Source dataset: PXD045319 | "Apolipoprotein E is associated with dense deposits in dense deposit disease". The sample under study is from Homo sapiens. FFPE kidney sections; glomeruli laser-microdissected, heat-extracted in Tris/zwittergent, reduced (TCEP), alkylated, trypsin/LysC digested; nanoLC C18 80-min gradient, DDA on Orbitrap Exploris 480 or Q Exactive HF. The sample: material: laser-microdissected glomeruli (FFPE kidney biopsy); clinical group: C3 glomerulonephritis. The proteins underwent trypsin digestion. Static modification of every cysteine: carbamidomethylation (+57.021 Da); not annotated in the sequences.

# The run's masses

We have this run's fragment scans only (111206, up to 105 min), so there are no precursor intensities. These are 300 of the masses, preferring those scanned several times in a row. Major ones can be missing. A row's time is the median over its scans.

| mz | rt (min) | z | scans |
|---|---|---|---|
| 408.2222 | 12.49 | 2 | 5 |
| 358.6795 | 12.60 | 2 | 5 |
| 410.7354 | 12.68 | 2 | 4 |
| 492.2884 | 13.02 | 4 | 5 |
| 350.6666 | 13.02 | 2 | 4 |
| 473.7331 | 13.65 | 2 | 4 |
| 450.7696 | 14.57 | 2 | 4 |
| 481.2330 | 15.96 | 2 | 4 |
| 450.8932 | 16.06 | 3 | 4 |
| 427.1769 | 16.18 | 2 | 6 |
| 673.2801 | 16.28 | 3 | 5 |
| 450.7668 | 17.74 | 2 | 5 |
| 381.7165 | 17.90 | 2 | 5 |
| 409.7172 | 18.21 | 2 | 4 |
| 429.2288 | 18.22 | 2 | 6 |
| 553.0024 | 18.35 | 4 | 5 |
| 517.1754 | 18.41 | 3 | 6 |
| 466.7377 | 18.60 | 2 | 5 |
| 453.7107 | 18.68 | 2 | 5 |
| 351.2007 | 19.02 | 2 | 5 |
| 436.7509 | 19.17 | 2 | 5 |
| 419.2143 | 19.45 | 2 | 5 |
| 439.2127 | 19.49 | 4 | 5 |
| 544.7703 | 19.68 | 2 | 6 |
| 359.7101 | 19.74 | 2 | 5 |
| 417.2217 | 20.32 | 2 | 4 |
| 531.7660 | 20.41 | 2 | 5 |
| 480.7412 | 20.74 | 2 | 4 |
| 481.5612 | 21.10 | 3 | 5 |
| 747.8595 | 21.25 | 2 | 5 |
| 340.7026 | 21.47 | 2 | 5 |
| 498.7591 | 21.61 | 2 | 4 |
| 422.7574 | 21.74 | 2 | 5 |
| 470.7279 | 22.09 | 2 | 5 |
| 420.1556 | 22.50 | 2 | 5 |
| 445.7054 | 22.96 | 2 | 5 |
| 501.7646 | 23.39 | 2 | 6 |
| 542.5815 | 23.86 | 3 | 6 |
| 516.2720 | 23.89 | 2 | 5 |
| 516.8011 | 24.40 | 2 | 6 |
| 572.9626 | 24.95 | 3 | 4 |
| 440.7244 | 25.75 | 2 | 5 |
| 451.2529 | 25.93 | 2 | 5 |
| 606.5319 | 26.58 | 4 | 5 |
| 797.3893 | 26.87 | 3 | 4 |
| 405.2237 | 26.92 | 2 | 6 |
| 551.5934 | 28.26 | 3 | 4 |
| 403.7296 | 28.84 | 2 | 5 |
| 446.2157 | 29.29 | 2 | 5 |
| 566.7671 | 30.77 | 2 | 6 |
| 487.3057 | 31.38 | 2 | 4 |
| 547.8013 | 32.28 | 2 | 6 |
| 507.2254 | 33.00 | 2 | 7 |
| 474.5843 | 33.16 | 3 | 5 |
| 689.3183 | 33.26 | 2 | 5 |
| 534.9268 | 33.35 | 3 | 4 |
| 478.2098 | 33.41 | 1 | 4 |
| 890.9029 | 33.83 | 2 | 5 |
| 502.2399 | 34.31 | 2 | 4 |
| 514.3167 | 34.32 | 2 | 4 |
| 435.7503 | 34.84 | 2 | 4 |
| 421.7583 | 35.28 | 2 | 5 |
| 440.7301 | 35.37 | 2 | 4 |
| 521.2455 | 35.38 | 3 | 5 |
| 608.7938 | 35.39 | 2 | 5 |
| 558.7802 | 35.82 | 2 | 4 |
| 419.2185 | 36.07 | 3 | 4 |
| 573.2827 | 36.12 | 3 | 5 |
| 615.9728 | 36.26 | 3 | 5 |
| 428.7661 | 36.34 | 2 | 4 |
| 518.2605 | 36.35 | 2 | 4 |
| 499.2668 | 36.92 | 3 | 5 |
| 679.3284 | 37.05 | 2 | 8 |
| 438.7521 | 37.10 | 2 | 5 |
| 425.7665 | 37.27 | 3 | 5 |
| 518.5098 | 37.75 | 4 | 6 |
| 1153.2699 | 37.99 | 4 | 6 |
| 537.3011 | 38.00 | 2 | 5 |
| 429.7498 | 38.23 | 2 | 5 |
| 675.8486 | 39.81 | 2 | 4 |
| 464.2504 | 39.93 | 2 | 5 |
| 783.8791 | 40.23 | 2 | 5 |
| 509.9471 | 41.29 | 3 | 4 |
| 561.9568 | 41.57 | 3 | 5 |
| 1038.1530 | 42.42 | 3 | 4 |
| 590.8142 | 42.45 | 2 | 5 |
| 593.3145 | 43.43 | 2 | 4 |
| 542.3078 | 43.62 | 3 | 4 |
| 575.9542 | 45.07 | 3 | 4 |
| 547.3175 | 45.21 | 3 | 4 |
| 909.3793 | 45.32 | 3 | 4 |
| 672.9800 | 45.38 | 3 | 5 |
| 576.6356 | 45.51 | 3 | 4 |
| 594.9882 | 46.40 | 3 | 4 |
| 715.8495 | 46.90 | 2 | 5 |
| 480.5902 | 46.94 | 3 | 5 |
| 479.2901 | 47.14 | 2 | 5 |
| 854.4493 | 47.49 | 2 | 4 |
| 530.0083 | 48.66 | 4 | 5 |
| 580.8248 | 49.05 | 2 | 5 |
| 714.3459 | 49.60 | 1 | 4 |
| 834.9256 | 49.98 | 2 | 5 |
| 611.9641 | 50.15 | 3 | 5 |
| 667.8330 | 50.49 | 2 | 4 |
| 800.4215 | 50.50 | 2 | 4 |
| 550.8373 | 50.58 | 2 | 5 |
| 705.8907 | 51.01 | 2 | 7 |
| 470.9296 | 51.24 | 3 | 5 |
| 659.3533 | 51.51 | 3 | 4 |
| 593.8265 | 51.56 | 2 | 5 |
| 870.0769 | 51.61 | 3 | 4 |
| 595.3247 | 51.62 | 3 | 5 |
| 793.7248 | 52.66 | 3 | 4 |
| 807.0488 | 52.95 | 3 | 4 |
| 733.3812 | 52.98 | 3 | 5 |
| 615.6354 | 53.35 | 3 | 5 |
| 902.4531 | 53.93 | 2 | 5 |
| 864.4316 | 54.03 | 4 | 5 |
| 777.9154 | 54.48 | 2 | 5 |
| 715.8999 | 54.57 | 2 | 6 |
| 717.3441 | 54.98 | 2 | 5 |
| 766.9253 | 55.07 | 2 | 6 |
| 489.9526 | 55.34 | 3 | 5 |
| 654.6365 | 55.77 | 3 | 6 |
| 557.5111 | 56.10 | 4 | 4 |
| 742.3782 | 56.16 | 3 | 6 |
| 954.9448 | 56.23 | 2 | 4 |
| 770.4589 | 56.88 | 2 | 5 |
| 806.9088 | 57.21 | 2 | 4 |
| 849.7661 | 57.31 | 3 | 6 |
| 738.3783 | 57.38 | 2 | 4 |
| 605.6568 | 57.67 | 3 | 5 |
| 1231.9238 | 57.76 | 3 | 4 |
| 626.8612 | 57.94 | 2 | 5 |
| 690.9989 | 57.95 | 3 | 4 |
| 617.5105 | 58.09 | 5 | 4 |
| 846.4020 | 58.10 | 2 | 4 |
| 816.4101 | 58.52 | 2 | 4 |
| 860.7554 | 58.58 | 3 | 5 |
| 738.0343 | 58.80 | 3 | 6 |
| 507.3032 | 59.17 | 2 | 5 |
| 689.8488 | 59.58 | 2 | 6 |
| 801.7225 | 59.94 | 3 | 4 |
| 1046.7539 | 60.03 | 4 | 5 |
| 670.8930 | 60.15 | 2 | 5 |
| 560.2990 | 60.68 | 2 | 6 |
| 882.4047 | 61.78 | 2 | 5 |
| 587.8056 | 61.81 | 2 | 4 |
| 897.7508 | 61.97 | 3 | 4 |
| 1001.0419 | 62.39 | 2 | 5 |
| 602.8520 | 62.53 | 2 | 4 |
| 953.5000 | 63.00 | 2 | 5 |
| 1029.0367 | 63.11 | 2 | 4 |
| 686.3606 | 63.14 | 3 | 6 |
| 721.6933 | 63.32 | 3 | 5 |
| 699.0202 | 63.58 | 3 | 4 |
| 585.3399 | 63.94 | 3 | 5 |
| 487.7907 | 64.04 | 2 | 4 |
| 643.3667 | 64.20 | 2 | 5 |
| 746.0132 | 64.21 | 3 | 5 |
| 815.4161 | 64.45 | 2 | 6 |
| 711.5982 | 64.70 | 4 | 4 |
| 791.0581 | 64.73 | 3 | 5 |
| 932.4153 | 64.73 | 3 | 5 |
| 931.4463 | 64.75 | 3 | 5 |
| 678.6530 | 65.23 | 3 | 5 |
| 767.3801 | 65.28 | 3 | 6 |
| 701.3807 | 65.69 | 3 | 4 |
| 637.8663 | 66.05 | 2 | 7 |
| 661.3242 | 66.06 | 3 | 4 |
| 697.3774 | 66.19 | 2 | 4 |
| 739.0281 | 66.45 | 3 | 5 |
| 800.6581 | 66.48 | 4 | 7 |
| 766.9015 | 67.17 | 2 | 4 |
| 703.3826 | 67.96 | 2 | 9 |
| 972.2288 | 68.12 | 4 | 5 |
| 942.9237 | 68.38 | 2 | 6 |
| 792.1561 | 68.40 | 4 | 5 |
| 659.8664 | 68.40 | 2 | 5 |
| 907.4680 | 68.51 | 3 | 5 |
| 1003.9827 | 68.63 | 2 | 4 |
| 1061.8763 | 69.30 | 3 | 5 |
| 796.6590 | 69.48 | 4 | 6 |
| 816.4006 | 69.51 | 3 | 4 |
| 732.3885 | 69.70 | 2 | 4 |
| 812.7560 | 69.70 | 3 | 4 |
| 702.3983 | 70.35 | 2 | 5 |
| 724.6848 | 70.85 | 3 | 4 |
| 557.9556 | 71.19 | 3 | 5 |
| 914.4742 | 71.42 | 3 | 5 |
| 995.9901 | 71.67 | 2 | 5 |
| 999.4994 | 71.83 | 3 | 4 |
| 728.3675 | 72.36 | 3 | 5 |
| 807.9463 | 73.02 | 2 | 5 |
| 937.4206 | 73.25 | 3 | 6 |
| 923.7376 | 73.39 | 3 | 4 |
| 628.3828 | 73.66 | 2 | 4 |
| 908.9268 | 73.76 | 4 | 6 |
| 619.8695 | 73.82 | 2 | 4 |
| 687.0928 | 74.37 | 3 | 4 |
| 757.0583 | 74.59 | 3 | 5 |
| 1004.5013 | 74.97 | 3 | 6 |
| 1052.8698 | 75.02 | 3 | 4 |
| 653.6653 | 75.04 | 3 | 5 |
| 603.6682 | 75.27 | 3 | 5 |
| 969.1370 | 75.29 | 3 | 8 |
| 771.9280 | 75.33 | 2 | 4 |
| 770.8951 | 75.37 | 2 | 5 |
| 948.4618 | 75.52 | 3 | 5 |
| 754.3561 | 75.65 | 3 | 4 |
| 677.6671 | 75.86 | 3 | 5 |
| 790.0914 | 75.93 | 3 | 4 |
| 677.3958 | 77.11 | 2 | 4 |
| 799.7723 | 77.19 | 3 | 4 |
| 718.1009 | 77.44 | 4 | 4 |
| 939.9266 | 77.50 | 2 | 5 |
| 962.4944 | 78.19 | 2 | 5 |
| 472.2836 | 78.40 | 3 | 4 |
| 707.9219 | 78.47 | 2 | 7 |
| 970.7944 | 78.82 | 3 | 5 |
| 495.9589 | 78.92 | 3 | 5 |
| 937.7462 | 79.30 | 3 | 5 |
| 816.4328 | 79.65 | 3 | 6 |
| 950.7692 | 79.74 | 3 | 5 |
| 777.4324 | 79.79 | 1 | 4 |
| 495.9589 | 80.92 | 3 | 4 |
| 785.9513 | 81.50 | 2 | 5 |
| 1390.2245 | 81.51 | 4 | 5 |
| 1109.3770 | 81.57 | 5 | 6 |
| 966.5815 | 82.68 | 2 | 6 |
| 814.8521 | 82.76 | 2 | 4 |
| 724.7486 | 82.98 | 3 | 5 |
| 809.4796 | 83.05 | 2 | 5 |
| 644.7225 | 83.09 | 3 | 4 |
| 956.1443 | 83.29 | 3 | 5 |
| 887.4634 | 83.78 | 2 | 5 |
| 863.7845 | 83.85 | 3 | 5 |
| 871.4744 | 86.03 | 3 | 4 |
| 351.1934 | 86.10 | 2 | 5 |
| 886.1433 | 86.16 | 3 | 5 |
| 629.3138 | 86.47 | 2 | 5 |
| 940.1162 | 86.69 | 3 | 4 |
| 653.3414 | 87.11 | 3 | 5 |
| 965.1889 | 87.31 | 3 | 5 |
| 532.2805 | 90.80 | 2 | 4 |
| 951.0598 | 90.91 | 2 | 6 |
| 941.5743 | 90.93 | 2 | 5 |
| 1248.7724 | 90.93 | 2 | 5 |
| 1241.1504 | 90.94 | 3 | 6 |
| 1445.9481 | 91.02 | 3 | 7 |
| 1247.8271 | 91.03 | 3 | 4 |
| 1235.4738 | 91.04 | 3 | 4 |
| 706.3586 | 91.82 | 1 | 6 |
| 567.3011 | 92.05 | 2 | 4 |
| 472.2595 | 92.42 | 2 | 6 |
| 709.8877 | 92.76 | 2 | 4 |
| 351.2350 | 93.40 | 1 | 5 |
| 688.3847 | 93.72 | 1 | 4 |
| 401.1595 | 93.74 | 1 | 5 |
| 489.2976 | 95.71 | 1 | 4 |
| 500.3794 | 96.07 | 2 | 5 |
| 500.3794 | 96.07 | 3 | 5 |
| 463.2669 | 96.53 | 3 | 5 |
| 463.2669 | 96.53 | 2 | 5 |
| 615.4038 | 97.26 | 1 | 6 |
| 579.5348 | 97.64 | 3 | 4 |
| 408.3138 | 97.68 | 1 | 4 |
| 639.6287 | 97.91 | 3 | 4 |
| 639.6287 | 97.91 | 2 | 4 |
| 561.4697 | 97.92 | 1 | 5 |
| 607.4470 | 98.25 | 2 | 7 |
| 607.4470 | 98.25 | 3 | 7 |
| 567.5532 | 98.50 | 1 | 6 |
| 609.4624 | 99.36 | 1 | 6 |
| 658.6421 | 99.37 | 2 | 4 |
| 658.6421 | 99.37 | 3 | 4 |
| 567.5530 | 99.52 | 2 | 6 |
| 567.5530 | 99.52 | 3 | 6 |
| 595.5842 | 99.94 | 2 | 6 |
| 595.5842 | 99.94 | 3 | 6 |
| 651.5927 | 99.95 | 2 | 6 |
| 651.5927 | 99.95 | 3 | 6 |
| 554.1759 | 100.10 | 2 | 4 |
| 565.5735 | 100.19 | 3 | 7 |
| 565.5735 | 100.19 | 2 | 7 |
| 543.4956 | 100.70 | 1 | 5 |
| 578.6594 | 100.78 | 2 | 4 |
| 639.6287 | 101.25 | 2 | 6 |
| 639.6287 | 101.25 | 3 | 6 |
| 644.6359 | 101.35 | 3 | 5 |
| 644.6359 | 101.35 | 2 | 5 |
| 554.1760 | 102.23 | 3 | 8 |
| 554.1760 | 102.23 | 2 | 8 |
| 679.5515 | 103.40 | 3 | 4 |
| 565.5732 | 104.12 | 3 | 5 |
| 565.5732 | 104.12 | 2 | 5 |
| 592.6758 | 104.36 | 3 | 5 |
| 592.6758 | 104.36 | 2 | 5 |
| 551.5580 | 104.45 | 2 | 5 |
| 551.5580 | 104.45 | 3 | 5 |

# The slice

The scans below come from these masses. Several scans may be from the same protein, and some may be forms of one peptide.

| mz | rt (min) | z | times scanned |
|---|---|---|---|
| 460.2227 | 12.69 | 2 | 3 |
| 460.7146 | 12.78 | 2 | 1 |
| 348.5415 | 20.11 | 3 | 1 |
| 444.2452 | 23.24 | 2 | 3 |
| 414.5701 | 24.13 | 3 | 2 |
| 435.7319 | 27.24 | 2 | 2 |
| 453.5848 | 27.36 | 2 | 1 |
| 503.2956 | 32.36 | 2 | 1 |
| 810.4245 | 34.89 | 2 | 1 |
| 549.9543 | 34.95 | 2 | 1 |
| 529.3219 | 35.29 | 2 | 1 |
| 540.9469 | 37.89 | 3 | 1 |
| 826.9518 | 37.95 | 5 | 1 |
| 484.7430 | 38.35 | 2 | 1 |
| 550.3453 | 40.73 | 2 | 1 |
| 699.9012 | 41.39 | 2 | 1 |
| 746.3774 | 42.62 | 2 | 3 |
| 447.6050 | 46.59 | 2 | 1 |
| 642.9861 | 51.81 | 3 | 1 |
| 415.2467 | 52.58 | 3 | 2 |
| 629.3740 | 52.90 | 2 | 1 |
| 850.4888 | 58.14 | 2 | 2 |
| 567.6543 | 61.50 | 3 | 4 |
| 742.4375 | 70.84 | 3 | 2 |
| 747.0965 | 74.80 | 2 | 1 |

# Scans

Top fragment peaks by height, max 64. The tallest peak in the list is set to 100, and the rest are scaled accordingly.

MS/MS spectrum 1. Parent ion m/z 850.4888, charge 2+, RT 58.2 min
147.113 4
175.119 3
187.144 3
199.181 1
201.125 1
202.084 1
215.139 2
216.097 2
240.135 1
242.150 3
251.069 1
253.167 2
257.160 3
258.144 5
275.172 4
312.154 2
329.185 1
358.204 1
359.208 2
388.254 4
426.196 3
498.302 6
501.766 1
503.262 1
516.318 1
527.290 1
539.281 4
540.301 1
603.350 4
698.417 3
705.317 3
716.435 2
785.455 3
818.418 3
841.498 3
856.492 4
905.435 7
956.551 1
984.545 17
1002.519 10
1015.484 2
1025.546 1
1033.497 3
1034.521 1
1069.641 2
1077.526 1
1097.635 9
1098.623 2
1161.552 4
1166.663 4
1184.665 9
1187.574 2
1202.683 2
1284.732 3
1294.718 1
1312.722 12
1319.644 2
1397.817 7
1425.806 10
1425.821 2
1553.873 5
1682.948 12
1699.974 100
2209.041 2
Identified fragments: 147.113 y1 +K; 275.172 y2 +Q; 388.254 y3 +L; 516.318 y4 +Q; 603.350 y5 +S; 716.435 y6 +L; 1202.683 y11; 498.302 b4; 698.417 b6 +SL; 785.455 b7 +S; 856.492 b8 +A; 984.545 b9 +Q; 1097.635 b10 +L; 1184.665 b11 +S; 1312.722 b12 +Q; 1425.806 b13 +L; 1553.873 b14 +Q; 257.160 y2-H2O; 258.144 y2-NH3; 1098.623 y10-NH3; 253.167 b2-NH3; 1166.663 b11-H2O; 1294.718 b12-H2O; 956.551 a9; 1069.641 a10; 1284.732 a12; 1397.817 a13; 841.498 precursor-H2O^2; 1699.974 precursor; 329.185 internal QLS
Best match: IRIDSLSAQLSQLQK 99%
Source protein: Prelamin-A/C (LMNA, P02545)

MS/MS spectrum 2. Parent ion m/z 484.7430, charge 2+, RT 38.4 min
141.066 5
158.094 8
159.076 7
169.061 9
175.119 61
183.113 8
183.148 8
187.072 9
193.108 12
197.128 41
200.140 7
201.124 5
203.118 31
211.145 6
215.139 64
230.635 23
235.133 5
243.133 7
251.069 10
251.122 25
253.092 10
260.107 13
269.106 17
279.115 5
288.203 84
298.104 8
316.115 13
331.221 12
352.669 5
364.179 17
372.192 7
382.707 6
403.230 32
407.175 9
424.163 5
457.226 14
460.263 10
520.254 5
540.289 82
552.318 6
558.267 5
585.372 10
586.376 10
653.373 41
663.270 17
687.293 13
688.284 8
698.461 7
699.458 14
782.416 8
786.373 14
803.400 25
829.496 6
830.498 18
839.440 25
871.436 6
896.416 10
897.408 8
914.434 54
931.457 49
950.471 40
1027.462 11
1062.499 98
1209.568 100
Identified fragments: 175.119 y1 +R; 288.203 y2 +L; 403.230 y3 +D; 540.289 y4 +H; 653.373 y5 +L; 782.416 y6 +E; 839.440 y7 +G; 187.072 b2 +EG; 316.115 b3 +E; 158.094 y1-NH3; 382.707 y6-H2O^2; 169.061 b2-H2O; 298.104 b3-H2O; 663.270 b6-H2O; 159.076 a2
Best match: EGELHDLR 99%
Source protein: Prelamin-A/C (LMNA, P02545)

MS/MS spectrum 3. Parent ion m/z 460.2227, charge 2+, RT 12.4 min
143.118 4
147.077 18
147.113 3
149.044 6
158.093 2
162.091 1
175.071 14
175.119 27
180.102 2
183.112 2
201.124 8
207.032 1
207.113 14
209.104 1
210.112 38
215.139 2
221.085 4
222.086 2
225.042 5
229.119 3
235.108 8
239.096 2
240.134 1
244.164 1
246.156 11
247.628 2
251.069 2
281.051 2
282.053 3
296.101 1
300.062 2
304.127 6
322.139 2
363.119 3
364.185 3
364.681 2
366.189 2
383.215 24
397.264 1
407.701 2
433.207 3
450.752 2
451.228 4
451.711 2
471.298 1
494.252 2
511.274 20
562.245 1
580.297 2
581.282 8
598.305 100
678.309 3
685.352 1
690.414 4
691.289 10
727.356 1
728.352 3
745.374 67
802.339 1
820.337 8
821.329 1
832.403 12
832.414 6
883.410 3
Identified fragments: 175.119 y1 +R; 246.156 y2 +A; 383.215 y3 +H; 511.274 y4 +Q; 598.305 y5 +S; 745.374 y6 +F; 832.403 y7 +S; 175.071 b2 +SS; 322.139 b3 +F; 158.093 y1-NH3; 366.189 y3-NH3; 494.252 y4-NH3; 247.628 y4-NH3^2; 580.297 y5-H2O; 581.282 y5-NH3; 727.356 y6-H2O; 728.352 y6-NH3; 364.185 y6-H2O^2; 364.681 y6-NH3^2; 407.701 y7-H2O^2; 304.127 b3-H2O; 147.077 a2; 451.711 precursor-NH3^2; 207.113 internal SF-CO; 209.104 internal HA; 235.108 internal SF
Best match: SSFSQHAR 99%
Source protein: Prelamin-A/C (LMNA, P02545)

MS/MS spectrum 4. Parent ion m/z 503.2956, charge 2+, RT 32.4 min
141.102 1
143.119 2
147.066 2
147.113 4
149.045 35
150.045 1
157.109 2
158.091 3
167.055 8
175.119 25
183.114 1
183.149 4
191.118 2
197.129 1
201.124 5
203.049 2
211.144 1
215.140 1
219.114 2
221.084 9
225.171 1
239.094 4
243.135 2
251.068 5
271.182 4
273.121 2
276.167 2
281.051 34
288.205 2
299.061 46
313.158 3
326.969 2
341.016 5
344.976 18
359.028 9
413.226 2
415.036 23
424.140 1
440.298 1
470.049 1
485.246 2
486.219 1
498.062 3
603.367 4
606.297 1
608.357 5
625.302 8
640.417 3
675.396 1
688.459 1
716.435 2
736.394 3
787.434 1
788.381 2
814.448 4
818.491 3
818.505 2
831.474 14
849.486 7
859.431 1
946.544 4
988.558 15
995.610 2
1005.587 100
Identified fragments: 175.119 y1 +R; 736.394 y6; 849.486 y7 +L; 440.298 b4; 603.367 b5 +Y; 831.474 b7 +ID; 157.109 y1-H2O; 158.091 y1-NH3; 273.121 y2-NH3; 814.448 b7-NH3; 1005.587 precursor
Best match: RLAVYIDR 90%
Source protein: Prelamin-A/C (LMNA, P02545)

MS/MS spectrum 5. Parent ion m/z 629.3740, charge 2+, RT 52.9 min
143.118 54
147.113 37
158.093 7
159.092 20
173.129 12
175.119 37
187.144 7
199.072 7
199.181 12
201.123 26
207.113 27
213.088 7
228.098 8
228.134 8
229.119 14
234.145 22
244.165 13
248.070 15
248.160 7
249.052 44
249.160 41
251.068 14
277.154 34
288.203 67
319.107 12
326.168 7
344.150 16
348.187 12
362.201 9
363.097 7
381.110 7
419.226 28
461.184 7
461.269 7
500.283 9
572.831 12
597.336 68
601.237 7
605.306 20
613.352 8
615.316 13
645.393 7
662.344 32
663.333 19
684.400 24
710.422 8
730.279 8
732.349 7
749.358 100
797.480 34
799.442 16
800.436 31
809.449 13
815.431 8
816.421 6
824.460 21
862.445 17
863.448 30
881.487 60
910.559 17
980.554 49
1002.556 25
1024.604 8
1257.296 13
Identified fragments: 147.113 y1 +K; 234.145 y2 +S; 348.187 y3 +N; 461.269 y4 +L; 645.393 y6 +AL; 1002.556 y9 +DLE; 572.831 y10^2 +K[Methyl]; 613.352 b5; 684.400 b6 +A; 797.480 b7 +L; 910.559 b8 +L; 1024.604 b9 +N
Best match: LK[Methyl]DLEALLNSK 90%
Source protein: Prelamin-A/C (LMNA, P02545)

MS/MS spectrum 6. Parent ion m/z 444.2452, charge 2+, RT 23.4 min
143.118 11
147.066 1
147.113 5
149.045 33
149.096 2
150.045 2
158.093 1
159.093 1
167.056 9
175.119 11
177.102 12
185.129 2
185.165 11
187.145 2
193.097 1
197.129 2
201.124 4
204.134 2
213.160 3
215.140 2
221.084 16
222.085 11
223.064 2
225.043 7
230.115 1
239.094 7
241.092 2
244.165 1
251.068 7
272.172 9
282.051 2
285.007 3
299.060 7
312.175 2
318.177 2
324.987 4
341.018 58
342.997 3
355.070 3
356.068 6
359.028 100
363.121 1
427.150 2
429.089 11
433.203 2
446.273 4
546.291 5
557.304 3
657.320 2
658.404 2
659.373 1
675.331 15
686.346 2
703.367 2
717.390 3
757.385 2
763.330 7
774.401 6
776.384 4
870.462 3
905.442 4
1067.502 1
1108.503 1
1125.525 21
Identified fragments: 147.113 y1 +K; 204.134 y2 +G; 318.177 y3 +N; 433.203 y4 +D; 546.291 y5 +I; 675.331 y6 +E; 774.401 y7 +V; 213.160 b2 +LV; 657.320 y6-H2O; 185.165 a2
Best match: LVEIDNGK 90%
Source protein: Prelamin-A/C (LMNA, P02545)

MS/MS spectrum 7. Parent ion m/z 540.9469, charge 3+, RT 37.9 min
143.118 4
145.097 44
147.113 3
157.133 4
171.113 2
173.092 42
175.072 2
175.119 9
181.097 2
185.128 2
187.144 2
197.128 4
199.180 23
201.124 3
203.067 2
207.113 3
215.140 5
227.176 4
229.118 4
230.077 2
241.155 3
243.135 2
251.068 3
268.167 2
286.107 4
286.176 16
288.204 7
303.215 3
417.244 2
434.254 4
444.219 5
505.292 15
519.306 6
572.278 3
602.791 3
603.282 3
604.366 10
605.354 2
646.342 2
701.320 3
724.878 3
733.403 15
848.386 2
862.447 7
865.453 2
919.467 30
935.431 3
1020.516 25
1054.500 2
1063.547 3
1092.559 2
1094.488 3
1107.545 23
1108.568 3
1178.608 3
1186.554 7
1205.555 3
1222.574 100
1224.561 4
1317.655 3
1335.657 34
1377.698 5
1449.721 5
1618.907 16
Identified fragments: 147.113 y1 +K; 303.215 y2 +R; 434.254 y3 +M; 505.292 y4 +A; 604.366 y5 +V; 733.403 y6 +E; 862.447 y7 +E; 919.467 y8 +G; 1020.516 y9 +T; 1107.545 y10 +S; 1222.574 y11 +N[Deamidated]; 1335.657 y12 +I; 724.878 y13^2 +L; 173.092 b2 +TA; 286.176 b3 +L; 1205.555 y11-NH3; 602.791 y11-H2O^2; 603.282 y11-NH3^2; 1317.655 y12-H2O; 268.167 b3-H2O; 145.097 a2; 143.118 internal VA-CO; 157.133 internal AL-CO; 171.113 internal VA; 175.072 internal N[Deamidated]S-CO; 185.128 internal AL; 199.180 internal LI-CO; 201.124 internal IN[Deamidated]-CO; 203.067 internal N[Deamidated]S; 227.176 internal LI; 229.118 internal IN[Deamidated]
Best match: TALIN[Deamidated]STGEEVAMRK 99%
Source protein: Prelamin-A/C (LMNA, P02545)

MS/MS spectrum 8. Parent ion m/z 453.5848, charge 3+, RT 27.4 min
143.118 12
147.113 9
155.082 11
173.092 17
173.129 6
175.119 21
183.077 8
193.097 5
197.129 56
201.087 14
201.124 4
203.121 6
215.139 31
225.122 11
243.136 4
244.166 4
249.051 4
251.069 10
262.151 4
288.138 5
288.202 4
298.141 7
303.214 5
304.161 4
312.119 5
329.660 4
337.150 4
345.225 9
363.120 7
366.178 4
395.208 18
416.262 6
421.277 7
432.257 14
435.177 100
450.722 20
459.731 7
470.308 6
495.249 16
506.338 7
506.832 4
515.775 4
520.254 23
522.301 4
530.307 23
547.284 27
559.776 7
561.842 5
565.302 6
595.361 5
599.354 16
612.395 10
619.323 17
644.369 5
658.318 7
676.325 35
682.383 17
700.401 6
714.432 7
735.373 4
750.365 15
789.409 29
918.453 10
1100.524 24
Identified fragments: 175.119 y1 +R; 288.202 y2 +L; 345.225 y3 +G; 416.262 y4 +A; 530.307 y5 +N; 470.308 b4; 599.354 b5 +E; 700.401 b6 +T; 682.383 b6-H2O
Best match: VR[Methyl]SLETENAGLR 35%
Source protein: Prelamin-A/C (LMNA, P02545), if the peptide is right

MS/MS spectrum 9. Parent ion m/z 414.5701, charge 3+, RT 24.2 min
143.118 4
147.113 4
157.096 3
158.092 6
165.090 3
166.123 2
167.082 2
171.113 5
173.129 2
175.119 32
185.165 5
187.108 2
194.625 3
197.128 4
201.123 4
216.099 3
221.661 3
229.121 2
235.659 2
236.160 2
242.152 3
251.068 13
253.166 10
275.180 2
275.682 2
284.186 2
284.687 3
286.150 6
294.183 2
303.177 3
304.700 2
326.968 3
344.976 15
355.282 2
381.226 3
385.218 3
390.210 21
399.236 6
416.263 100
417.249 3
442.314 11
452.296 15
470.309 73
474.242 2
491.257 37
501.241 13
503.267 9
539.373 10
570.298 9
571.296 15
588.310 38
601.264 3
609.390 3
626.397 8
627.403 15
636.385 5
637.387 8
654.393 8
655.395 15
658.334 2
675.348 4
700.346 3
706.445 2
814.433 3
Identified fragments: 175.119 y1 +R; 303.177 y2 +Q; 390.210 y3 +S; 491.257 y4 +T; 588.310 y5 +P; 675.348 y6 +S; 470.309 b4; 235.659 b4^2; 284.186 b5^2 +P; 654.393 b6 +S; 158.092 y1-NH3; 286.150 y2-NH3; 570.298 y5-H2O; 253.166 b2-NH3; 452.296 b4-H2O; 275.180 b5-H2O^2; 636.385 b6-H2O; 355.282 a3; 442.314 a4; 626.397 a6; 173.129 internal LS-CO; 201.123 internal LS; 216.099 internal SQ
Best match: LRLSPSPTSQR 99%
Source protein: Prelamin-A/C (LMNA, P02545)

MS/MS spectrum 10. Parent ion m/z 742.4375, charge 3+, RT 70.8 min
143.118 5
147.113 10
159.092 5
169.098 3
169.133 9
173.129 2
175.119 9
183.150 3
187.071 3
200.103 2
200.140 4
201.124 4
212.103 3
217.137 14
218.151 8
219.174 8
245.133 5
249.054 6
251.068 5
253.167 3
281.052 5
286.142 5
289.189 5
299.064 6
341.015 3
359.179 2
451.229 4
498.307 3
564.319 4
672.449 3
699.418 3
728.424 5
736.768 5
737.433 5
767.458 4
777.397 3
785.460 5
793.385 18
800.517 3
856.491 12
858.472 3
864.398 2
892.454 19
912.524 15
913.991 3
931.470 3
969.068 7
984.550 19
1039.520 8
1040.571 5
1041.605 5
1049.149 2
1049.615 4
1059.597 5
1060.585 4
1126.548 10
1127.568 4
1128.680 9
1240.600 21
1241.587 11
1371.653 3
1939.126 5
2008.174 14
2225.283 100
Relative to scan 1, the neutral mass is about 525.33 Da heavier. Shared peaks include scan 1's b4, b7, b8, b9 and y1. Shifted by that mass: scan 1's y2 to 800.517 (y7 here), y5 to 1128.680 (y10 here).
Identified fragments: 147.113 y1 +K; 218.151 y2 +A; 289.189 y3 +A; 672.449 y6 +K[Methyl]QL; 800.517 y7 +Q; 1128.680 y10 +SQL; 498.307 b4; 785.460 b7 +SLS; 856.491 b8 +A; 984.550 b9 +Q; 912.524 b16^2; 969.068 b17^2 +L; 2008.174 b18 +A; 200.140 y2-H2O; 201.124 y2-NH3; 1939.126 y18-NH3; 253.167 b2-NH3; 767.458 b7-H2O; 736.768 precursor-NH3^3
Best match: IRIDSLSAQLSQLQK[Methyl]QLAAK 85%
Source protein: Prelamin-A/C (LMNA, P02545)

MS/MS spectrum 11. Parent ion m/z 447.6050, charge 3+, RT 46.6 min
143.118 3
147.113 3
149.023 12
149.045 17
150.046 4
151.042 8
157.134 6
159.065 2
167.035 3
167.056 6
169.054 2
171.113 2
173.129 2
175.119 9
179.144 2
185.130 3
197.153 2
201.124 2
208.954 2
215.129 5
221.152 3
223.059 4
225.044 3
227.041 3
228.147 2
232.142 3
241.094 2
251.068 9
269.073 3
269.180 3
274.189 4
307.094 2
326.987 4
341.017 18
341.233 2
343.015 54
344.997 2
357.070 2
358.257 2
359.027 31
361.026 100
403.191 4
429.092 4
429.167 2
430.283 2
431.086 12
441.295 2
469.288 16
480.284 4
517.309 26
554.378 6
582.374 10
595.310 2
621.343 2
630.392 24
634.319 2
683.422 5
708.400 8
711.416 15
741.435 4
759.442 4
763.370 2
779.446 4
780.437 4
Identified fragments: 175.119 y1 +R; 274.189 y2 +V; 430.283 y3 +K[Formyl]; 517.309 y4 +S; 630.392 y5 +L; 759.442 y6 +E; 228.147 b2 +AR; 341.233 b3 +L; 469.288 b4 +Q; 582.374 b5 +L; 711.416 b6 +E; 741.435 y6-H2O; 441.295 a4; 554.378 a5; 683.422 a6
Best match: ARLQLELSK[Formyl]VR 90%
Source protein: Prelamin-A/C (LMNA, P02545)

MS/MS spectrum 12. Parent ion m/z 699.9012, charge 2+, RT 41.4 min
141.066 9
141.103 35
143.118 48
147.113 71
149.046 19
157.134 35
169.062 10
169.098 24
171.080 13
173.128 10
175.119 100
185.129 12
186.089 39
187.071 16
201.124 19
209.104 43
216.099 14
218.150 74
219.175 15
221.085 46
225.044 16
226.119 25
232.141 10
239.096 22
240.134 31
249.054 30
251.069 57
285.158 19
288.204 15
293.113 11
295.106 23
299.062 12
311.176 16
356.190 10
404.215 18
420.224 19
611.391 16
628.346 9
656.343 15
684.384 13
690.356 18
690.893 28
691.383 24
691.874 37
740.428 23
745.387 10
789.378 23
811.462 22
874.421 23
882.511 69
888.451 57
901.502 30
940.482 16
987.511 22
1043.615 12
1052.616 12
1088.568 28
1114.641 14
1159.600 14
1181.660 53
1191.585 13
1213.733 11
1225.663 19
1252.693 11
Identified fragments: 147.113 y1 +K; 218.150 y2 +A; 404.215 y4 +GE; 901.502 y9; 1043.615 y10 +K[Methyl]; 1114.641 y11 +A; 1213.733 y12 +V; 186.089 b2 +GQ; 285.158 b3 +V; 356.190 b4 +A; 611.391 b6 +K[Methyl]L; 740.428 b7 +E; 811.462 b8 +A; 882.511 b9 +A; 1052.616 b11 +LG; 1181.660 b12 +E; 1252.693 b13 +A; 201.124 y2-NH3; 169.062 b2-NH3; 690.893 precursor-H2O^2; 691.383 precursor-NH3^2
Best match: GQVAK[Methyl]LEAALGEAK 90%
Source protein: Prelamin-A/C (LMNA, P02545)

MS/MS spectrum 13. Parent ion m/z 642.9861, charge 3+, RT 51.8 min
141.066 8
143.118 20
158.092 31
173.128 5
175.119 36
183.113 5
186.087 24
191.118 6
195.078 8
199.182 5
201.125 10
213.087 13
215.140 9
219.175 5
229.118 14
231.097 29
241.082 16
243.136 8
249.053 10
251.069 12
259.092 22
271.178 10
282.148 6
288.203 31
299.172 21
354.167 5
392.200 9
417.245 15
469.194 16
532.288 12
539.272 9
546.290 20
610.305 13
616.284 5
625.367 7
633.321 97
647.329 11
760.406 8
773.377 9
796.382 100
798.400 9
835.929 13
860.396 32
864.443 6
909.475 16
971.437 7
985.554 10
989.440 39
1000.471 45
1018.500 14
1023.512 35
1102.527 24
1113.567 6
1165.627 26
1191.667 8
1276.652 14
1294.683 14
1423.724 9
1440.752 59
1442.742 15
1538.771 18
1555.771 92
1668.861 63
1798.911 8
Identified fragments: 175.119 y1 +R; 288.203 y2 +L; 417.245 y3 +E; 546.290 y4 +E; 633.321 y5 +S; 796.382 y6 +Y; 909.475 y7 +I; 1023.512 y8 +N; 1165.627 y9 +K[Methyl]; 1440.752 y11 +FQ; 1555.771 y12 +D; 1668.861 y13 +L; 259.092 b2 +EE; 1018.500 b8; 158.092 y1-NH3; 271.178 y2-NH3; 1276.652 y10-NH3; 1423.724 y11-NH3; 1538.771 y12-NH3; 241.082 b2-H2O; 354.167 b3-H2O; 469.194 b4-H2O; 1000.471 b8-H2O; 1113.567 b9-H2O; 231.097 a2; 201.125 internal LD-CO; 215.140 internal EL-CO; 229.118 internal LD; 243.136 internal EL; 532.288 internal FQK[Methyl]N
Best match: EELDFQK[Methyl]NIYSEELR 90%
Source protein: Prelamin-A/C (LMNA, P02545)

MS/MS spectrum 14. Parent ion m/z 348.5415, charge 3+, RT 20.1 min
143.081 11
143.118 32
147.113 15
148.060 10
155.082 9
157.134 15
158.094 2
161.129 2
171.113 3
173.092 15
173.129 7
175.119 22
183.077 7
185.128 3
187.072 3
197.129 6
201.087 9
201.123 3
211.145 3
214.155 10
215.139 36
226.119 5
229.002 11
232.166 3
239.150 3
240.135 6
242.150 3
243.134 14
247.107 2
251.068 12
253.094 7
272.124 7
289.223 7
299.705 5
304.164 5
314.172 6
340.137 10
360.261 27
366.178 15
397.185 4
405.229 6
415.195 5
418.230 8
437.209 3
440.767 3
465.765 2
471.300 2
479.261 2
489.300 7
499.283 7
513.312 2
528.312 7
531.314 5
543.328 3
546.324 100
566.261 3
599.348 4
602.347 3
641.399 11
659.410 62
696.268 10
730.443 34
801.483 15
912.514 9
Identified fragments: 147.113 y1 +K; 289.223 y2 +K[Methyl]; 360.261 y3 +A; 489.300 y4 +E; 546.324 y5 +G; 659.410 y6 +L; 730.443 y7 +A; 801.483 y8 +A; 465.765 y9^2 +E; 243.134 b2 +LE; 314.172 b3 +A; 528.312 y5-H2O; 641.399 y6-H2O; 912.514 y9-H2O; 215.139 a2; 143.081 internal AA; 143.118 internal LG-CO; 157.134 internal AL-CO; 171.113 internal LG; 173.092 internal EA-CO; 183.077 internal EA-H2O; 185.128 internal AL; 187.072 internal GE; 201.087 internal EA; 214.155 internal AK[Methyl]; 242.150 internal ALG; 272.124 internal EAA
Best match: LEAALGEAK[Methyl]K 75% or LEAALGEAKK[Methyl] 15%
The fragments leave the site open.
Source protein: Prelamin-A/C (LMNA, P02545)

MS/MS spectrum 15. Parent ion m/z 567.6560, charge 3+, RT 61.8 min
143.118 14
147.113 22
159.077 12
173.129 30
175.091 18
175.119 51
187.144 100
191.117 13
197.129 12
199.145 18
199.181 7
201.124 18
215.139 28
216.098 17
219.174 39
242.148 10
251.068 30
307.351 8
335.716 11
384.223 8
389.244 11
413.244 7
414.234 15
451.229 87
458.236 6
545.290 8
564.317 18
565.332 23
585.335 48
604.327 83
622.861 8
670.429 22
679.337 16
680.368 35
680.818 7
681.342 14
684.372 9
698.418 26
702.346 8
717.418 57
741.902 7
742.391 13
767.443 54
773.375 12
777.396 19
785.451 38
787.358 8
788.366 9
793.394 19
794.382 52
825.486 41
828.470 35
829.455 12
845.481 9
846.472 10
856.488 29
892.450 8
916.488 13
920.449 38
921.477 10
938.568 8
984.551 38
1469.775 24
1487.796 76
Relative to scan 1, this peptide measures about 0.98 Da heavier. Recurring here: scan 1's b6, b7, b8, b9 and y1. Shifted by that mass: scan 1's y3 to 389.244, y5 to 604.327, y6 to 717.418.
Identified fragments: 147.113 y1 +K; 389.244 y3 +LQ[Deamidated]; 604.327 y5 +SQ; 717.418 y6 +L; 845.481 y7 +Q; 585.335 b5; 698.418 b6 +L; 785.451 b7 +S; 856.488 b8 +A; 984.551 b9 +Q; 414.234 y7-H2O^2; 767.443 b7-H2O; 384.223 b7-H2O^2; 670.429 a6
Best match: IRIDSLSAQLSQLQ[Deamidated]K 95%
Source protein: Prelamin-A/C (LMNA, P02545)

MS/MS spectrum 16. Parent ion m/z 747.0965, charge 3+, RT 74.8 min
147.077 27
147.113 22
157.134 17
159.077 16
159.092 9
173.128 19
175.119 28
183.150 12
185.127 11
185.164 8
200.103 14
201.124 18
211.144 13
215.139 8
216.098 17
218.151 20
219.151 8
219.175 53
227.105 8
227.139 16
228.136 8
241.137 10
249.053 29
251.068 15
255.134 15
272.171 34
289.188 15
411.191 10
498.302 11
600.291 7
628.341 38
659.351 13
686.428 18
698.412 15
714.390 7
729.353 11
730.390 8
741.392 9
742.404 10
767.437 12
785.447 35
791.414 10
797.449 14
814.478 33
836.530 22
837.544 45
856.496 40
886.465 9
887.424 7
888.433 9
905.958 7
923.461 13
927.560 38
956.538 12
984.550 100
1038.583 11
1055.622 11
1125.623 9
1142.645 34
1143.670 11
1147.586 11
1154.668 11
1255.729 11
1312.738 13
Compared with scan 10, the neutral mass is about 13.98 Da heavier. The peaks in common include that scan's b4, b7, b8, b9, y1, y2 and y3. Moved by the same mass: that scan's y6 to 686.428, y7 to 814.478, y10 to 1142.645.
Identified fragments: 147.113 y1 +K; 218.151 y2 +A; 289.188 y3 +A; 686.428 y6 +K[Formyl]QL; 814.478 y7 +Q; 927.560 y8 +L; 1055.622 y9 +Q; 1142.645 y10 +S; 1255.729 y11 +L; 498.302 b4; 698.412 b6 +SL; 785.447 b7 +S; 856.496 b8 +A; 984.550 b9 +Q; 1312.738 b12 +LSQ; 201.124 y2-NH3; 797.449 y7-NH3; 1038.583 y9-NH3; 1125.623 y10-NH3; 767.437 b7-H2O; 157.134 internal LA-CO; 159.077 internal SA; 185.127 internal LA; 200.103 internal AQ; 216.098 internal SQ
Best match: IRIDSLSAQLSQLQK[Formyl]QLAAK 90%
Source protein: Prelamin-A/C (LMNA, P02545)

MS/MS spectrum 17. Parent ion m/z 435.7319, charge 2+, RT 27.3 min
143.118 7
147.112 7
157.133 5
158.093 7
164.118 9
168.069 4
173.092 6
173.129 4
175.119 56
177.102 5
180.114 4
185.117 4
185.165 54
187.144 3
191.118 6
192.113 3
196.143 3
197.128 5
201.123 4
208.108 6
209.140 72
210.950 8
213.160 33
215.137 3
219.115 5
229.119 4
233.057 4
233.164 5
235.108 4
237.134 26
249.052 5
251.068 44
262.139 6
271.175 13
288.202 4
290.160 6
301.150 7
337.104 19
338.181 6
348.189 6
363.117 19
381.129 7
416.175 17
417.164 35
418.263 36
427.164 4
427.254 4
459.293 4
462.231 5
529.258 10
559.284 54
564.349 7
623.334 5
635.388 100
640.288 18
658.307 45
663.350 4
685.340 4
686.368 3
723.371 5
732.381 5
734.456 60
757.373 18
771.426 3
Against scan 6, the neutral mass is about 17.03 Da lighter. Recurring here: that scan's b2 and y1. Shifted by that mass: scan 6's y3 to 301.150, y4 to 416.175, y5 to 529.258, y6 to 658.307, y7 to 757.373.
Identified fragments: 147.112 y1 +K; 301.150 y3 +N[Ammonia-loss]G; 416.175 y4 +D; 529.258 y5 +I; 658.307 y6 +E; 757.373 y7 +V; 213.160 b2 +LV; 640.288 y6-H2O; 185.165 a2
Best match: LVEIDN[Ammonia-loss]GK 70%
Source protein: Prelamin-A/C (LMNA, P02545), if the peptide is right

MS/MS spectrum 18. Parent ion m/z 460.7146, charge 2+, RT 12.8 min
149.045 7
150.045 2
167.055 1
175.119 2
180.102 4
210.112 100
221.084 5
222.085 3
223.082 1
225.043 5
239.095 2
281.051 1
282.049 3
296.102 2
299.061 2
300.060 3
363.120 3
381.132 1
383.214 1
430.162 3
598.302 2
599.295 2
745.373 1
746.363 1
Compared with scan 3, the neutral mass is about 0.98 Da heavier. Recurring here: scan 3's y1 and y3. Moved by the same mass: that scan's y5 to 599.295, y6 to 746.363.
Identified fragments: 175.119 y1 +R; 383.214 y3 +HA; 599.295 y5 +SQ[Deamidated]; 746.363 y6 +F
Best match: SSFSQ[Deamidated]HAR 70%
Source protein: Prelamin-A/C (LMNA, P02545), if the peptide is right

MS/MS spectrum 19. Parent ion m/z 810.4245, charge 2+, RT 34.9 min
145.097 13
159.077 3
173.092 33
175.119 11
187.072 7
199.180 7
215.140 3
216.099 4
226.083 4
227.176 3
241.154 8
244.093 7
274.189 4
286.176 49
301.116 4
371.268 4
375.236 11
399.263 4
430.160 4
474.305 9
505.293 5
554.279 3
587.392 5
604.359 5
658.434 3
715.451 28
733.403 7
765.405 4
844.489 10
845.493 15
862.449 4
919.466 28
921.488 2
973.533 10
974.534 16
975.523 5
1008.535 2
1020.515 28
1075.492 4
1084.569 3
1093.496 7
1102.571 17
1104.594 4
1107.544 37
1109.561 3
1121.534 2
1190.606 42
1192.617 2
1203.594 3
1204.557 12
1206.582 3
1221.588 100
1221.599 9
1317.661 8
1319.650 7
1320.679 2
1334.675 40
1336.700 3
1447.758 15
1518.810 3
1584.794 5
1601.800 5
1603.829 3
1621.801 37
Compared with scan 7, the neutral mass is about 0.98 Da lighter. Recurring here: scan 7's b3, y4, y5, y6, y7, y8, y9 and y10. Moved by the same mass: that scan's y11 to 1221.588, y12 to 1334.675.
Identified fragments: 505.293 y4; 604.359 y5 +V; 733.403 y6 +E; 862.449 y7 +E; 919.466 y8 +G; 1020.515 y9 +T; 1107.544 y10 +S; 554.279 y10^2; 1221.588 y11 +N; 1334.675 y12 +I; 1447.758 y13 +L; 1518.810 y14 +A; 173.092 b2 +TA; 286.176 b3 +L; 399.263 b4 +I; 1203.594 y11-H2O; 1204.557 y11-NH3; 145.097 a2; 371.268 a4; 159.077 internal TG; 187.072 internal GE; 199.180 internal LI-CO; 227.176 internal LI
Best match: TALINSTGEEVAMRK 99%
Source protein: Prelamin-A/C (LMNA, P02545)

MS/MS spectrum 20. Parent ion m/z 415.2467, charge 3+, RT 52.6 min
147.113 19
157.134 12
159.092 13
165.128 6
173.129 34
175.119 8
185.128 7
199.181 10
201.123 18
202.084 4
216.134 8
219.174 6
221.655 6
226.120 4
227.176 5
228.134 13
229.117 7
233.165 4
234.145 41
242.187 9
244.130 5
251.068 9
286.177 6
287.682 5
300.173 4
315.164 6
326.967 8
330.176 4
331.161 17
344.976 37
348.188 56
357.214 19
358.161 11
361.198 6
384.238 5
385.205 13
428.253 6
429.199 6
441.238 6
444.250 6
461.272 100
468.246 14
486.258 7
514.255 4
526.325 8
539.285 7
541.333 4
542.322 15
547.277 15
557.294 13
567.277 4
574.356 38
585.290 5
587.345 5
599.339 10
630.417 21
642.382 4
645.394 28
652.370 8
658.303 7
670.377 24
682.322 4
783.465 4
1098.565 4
Against scan 5, the neutral mass is about 14.02 Da lighter. Shared peaks include scan 5's y1, y2, y3, y4 and y6. Moved by the same mass: scan 5's b5 to 599.339, b6 to 670.377, b7 to 783.465.
Identified fragments: 147.113 y1 +K; 234.145 y2 +S; 348.188 y3 +N; 461.272 y4 +L; 574.356 y5 +L; 287.682 y5^2; 645.394 y6 +A; 242.187 b2 +LK; 357.214 b3 +D; 599.339 b5 +LE; 300.173 b5^2; 670.377 b6 +A; 783.465 b7 +L; 216.134 y2-H2O; 330.176 y3-H2O; 331.161 y3-NH3; 444.250 y4-NH3; 652.370 b6-H2O; 642.382 a6; 157.134 internal AL-CO; 185.128 internal AL; 199.181 internal LL-CO; 201.123 internal DL-CO; 202.084 internal NS; 227.176 internal LL; 228.134 internal LN; 229.117 internal DL; 244.130 internal KD; 315.164 internal LNS; 358.161 internal DLE; 428.253 internal LLNS; 429.199 internal DLEA; 486.258 internal KDLE
Best match: LKDLEALLNSK 98%
Source protein: Prelamin-A/C (LMNA, P02545)

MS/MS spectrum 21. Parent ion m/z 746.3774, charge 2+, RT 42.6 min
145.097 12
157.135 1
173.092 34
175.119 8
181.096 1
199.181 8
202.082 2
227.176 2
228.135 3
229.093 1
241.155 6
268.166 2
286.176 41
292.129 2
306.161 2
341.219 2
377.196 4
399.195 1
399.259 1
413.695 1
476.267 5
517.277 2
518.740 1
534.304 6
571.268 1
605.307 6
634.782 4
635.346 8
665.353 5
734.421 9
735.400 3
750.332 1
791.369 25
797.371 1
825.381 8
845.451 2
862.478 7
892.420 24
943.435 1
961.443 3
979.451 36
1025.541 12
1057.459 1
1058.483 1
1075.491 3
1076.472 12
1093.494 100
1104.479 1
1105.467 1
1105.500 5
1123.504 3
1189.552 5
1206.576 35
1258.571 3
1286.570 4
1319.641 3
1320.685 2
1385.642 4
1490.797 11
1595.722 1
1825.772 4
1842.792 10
Relative to scan 19, this peptide measures about 128.09 Da lighter. Shared peaks include that scan's b2, b3 and b4. Shifted by that mass: scan 19's y4 to 377.196 (y3 here), y5 to 476.267 (y4 here), y6 to 605.307 (y5 here), y8 to 791.369 (y7 here), y9 to 892.420 (y8 here).
Identified fragments: 175.119 y1 +R; 306.161 y2 +M; 377.196 y3 +A; 476.267 y4 +V; 605.307 y5 +E; 791.369 y7 +GE; 892.420 y8 +T; 979.451 y9 +S; 1093.494 y10 +N; 1206.576 y11 +I; 173.092 b2 +TA; 286.176 b3 +L; 399.259 b4 +I; 961.443 y9-H2O; 1075.491 y10-H2O; 1076.472 y10-NH3; 1189.552 y11-NH3; 268.166 b3-H2O; 145.097 a2; 199.181 internal LI-CO; 202.082 internal NS; 227.176 internal LI; 228.135 internal IN; 341.219 internal LIN
Best match: TALINSTGEEVAMR 99%
Source protein: Prelamin-A/C (LMNA, P02545)
Likely interfering peptide: RQATAHCPNSYVNNNDIYQVTPVYR [z=4] - 534.304 y4; 734.421 y6; 825.381 b7; 862.478 y7; 1025.541 y8; 1123.504 b10; 1286.570 b11; 1385.642 b12; 1842.792 b16

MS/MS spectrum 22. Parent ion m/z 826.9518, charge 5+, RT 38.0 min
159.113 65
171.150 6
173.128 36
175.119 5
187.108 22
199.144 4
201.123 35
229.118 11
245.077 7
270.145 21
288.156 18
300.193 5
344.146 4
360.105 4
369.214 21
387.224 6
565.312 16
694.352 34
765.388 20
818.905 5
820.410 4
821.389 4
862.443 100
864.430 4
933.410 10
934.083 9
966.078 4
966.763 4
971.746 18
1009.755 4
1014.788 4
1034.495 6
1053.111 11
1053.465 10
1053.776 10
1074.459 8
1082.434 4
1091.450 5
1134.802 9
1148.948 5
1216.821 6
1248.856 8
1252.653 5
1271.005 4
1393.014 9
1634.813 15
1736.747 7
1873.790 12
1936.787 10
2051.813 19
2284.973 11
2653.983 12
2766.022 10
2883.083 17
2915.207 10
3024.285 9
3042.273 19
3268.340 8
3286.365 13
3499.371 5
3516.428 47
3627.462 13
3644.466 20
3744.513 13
Identified fragments: 175.119 y1 +R; 565.312 y4 +YNL; 694.352 y5 +E; 765.388 y6 +A; 862.443 y7 +P; 1034.495 y9 +GD; 1736.747 y16; 1873.790 y17 +H; 1074.459 y19^2 +HH; 2284.973 y20 +H; 933.410 y25^3; 971.746 y26^3 +D; 3042.273 y27 +E; 1053.111 y28^3 +D; 3286.365 y29 +E; 3516.428 y31 +DD; 3744.513 y33 +VE; 1248.856 y33^3; 187.108 b2 +SV; 288.156 b3 +T; 387.224 b4 +V; 3024.285 y27-H2O; 3268.340 y29-H2O; 3499.371 y31-NH3; 3627.462 y32-H2O; 270.145 b3-H2O; 369.214 b4-H2O; 159.113 a2; 171.150 internal VV-CO; 173.128 internal VT-CO; 199.144 internal VV; 201.123 internal VT; 229.118 internal VE; 245.077 internal ED; 300.193 internal VTV; 344.146 internal VED; 360.105 internal EDD
Best match: SVTVVEDDEDEDGDDLLHHHHGSHCSSSGDPAEYNLR 99%
Source protein: Prelamin-A/C (LMNA, P02545)

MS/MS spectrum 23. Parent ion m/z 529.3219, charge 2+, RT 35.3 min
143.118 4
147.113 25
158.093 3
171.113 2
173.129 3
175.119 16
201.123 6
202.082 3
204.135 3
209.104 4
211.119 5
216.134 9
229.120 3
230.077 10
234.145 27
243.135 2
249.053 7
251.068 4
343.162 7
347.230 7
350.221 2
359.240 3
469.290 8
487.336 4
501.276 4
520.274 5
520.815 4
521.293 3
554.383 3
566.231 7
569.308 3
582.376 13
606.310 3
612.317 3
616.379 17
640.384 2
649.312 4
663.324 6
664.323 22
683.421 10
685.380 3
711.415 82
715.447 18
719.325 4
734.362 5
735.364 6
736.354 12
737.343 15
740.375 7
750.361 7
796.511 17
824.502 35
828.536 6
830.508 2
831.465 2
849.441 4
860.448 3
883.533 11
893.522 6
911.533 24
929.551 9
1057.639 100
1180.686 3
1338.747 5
Compared with scan 11, the neutral mass is about 283.16 Da lighter. Recurring here: that scan's b4, b5 and b6. Moved by the same mass: scan 11's y4 to 234.145 (y2 here), y5 to 347.230 (y3 here).
Identified fragments: 147.113 y1 +K; 234.145 y2 +S; 347.230 y3 +L; 830.508 y7; 469.290 b4; 582.376 b5 +L; 711.415 b6 +E; 824.502 b7 +L; 911.533 b8 +S; 216.134 y2-H2O; 211.119 b2-NH3; 893.522 b8-H2O; 683.421 a6; 796.511 a7; 883.533 a8; 520.815 precursor-NH3^2; 1057.639 precursor
Best match: ARLQLELSK 99%
Source protein: Prelamin-A/C (LMNA, P02545)
Likely interfering peptide: NDLVEALKR [z=2] - 175.119 y1; 230.077 b2; 343.162 b3; 487.336 y4; 616.379 y5; 715.447 y6; 828.536 y7

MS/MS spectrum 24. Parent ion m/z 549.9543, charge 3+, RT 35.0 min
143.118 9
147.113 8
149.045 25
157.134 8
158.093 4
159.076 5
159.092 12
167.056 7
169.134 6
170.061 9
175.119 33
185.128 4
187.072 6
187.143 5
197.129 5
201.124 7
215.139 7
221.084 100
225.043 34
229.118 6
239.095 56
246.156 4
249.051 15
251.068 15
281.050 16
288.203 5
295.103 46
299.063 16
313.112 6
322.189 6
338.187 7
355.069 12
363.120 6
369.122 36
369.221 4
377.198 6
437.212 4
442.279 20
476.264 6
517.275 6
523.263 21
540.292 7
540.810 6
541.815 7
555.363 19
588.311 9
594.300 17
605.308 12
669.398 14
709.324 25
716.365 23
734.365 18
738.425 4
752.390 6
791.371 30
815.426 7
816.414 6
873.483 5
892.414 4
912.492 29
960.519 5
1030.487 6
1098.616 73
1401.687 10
Relative to scan 21, this peptide measures about 156.10 Da heavier. Shared peaks include that scan's y1, y3, y4, y5, y7 and y8. Shifted by that mass: scan 21's b3 to 442.279 (b4 here), b4 to 555.363 (b5 here).
Identified fragments: 175.119 y1 +R; 377.198 y3 +AM; 476.264 y4 +V; 605.308 y5 +E; 791.371 y7 +GE; 892.414 y8 +T; 442.279 b4; 555.363 b5 +I; 669.398 b6 +N; 158.093 y1-NH3; 738.425 b7-H2O
Best match: RTALINSTGEEVAMR 99%
Source protein: Prelamin-A/C (LMNA, P02545)

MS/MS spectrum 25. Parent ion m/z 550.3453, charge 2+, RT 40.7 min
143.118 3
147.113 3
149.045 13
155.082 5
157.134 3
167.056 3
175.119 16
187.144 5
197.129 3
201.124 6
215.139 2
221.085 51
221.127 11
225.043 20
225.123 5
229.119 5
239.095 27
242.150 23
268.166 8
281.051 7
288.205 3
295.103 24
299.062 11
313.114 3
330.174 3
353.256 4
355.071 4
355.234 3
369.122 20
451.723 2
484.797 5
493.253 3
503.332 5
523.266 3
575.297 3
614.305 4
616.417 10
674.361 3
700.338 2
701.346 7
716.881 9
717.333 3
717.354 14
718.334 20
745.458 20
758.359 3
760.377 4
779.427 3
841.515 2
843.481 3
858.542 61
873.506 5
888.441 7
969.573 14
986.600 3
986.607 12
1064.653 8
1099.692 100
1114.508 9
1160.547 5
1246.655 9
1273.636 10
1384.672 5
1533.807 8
Identified fragments: 175.119 y1 +R; 503.332 y4 +SK[Methyl]V; 616.417 y5 +L; 745.458 y6 +E; 858.542 y7 +L; 986.600 y8 +Q; 242.150 b2 +LQ; 355.234 b3 +L; 841.515 y7-NH3; 969.573 y8-NH3; 484.797 y8-H2O^2; 225.123 b2-NH3; 1099.692 precursor
Best match: LQLELSK[Methyl]VR 70%
Source protein: Prelamin-A/C (LMNA, P02545), if the peptide is right

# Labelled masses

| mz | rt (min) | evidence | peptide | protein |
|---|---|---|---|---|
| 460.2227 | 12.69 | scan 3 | SSFSQHAR | LMNA |
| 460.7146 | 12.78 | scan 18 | SSFSQ[Deamidated]HAR (uncertain) | LMNA, if the peptide is right |
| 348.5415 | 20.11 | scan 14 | LEAALGEAK[Methyl]K (site uncertain) | LMNA |
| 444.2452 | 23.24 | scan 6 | LVEIDNGK | LMNA |
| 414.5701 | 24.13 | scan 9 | LRLSPSPTSQR | LMNA |
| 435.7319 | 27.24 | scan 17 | LVEIDN[Ammonia-loss]GK (uncertain) | LMNA, if the peptide is right |
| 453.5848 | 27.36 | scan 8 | VR[Methyl]SLETENAGLR (only a guess) | LMNA, if the peptide is right |
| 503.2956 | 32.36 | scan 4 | RLAVYIDR | LMNA |
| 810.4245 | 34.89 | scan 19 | TALINSTGEEVAMRK | LMNA |
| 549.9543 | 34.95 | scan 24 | RTALINSTGEEVAMR | LMNA |
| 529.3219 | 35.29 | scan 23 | ARLQLELSK | LMNA |
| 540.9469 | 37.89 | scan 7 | TALIN[Deamidated]STGEEVAMRK | LMNA |
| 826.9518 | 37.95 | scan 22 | SVTVVEDDEDEDGDDLLHHHHGSHCSSSGDPAEYNLR | LMNA |
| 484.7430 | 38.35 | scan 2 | EGELHDLR | LMNA |
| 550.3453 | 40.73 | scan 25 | LQLELSK[Methyl]VR (uncertain) | LMNA, if the peptide is right |
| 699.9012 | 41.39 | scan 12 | GQVAK[Methyl]LEAALGEAK | LMNA |
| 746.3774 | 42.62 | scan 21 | TALINSTGEEVAMR | LMNA |
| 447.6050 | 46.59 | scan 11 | ARLQLELSK[Formyl]VR | LMNA |
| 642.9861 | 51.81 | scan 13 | EELDFQK[Methyl]NIYSEELR | LMNA |
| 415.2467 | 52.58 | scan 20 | LKDLEALLNSK | LMNA |
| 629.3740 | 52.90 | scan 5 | LK[Methyl]DLEALLNSK | LMNA |
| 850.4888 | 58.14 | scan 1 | IRIDSLSAQLSQLQK | LMNA |
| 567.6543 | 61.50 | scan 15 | IRIDSLSAQLSQLQ[Deamidated]K | LMNA |
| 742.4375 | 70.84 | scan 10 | IRIDSLSAQLSQLQK[Methyl]QLAAK | LMNA |
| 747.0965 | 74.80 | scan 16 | IRIDSLSAQLSQLQK[Formyl]QLAAK | LMNA |

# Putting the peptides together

- Scans 1, 2, 3, 4, 5, 6, 7, 9, 10, 11, 12, 13, 14, 15, 16, 19, 20, 21, 22, 23 and 24: 17 peptides of Prelamin-A/C (LMNA, P02545). These scans cover residues 41-48, 100-110, 134-144, 159-181, 202-216, 226-233, 297-316, 387-397, 428-435, 527-542 and 546-582 of its 664 residues. Scans 8, 17, 18 and 25 may belong here too.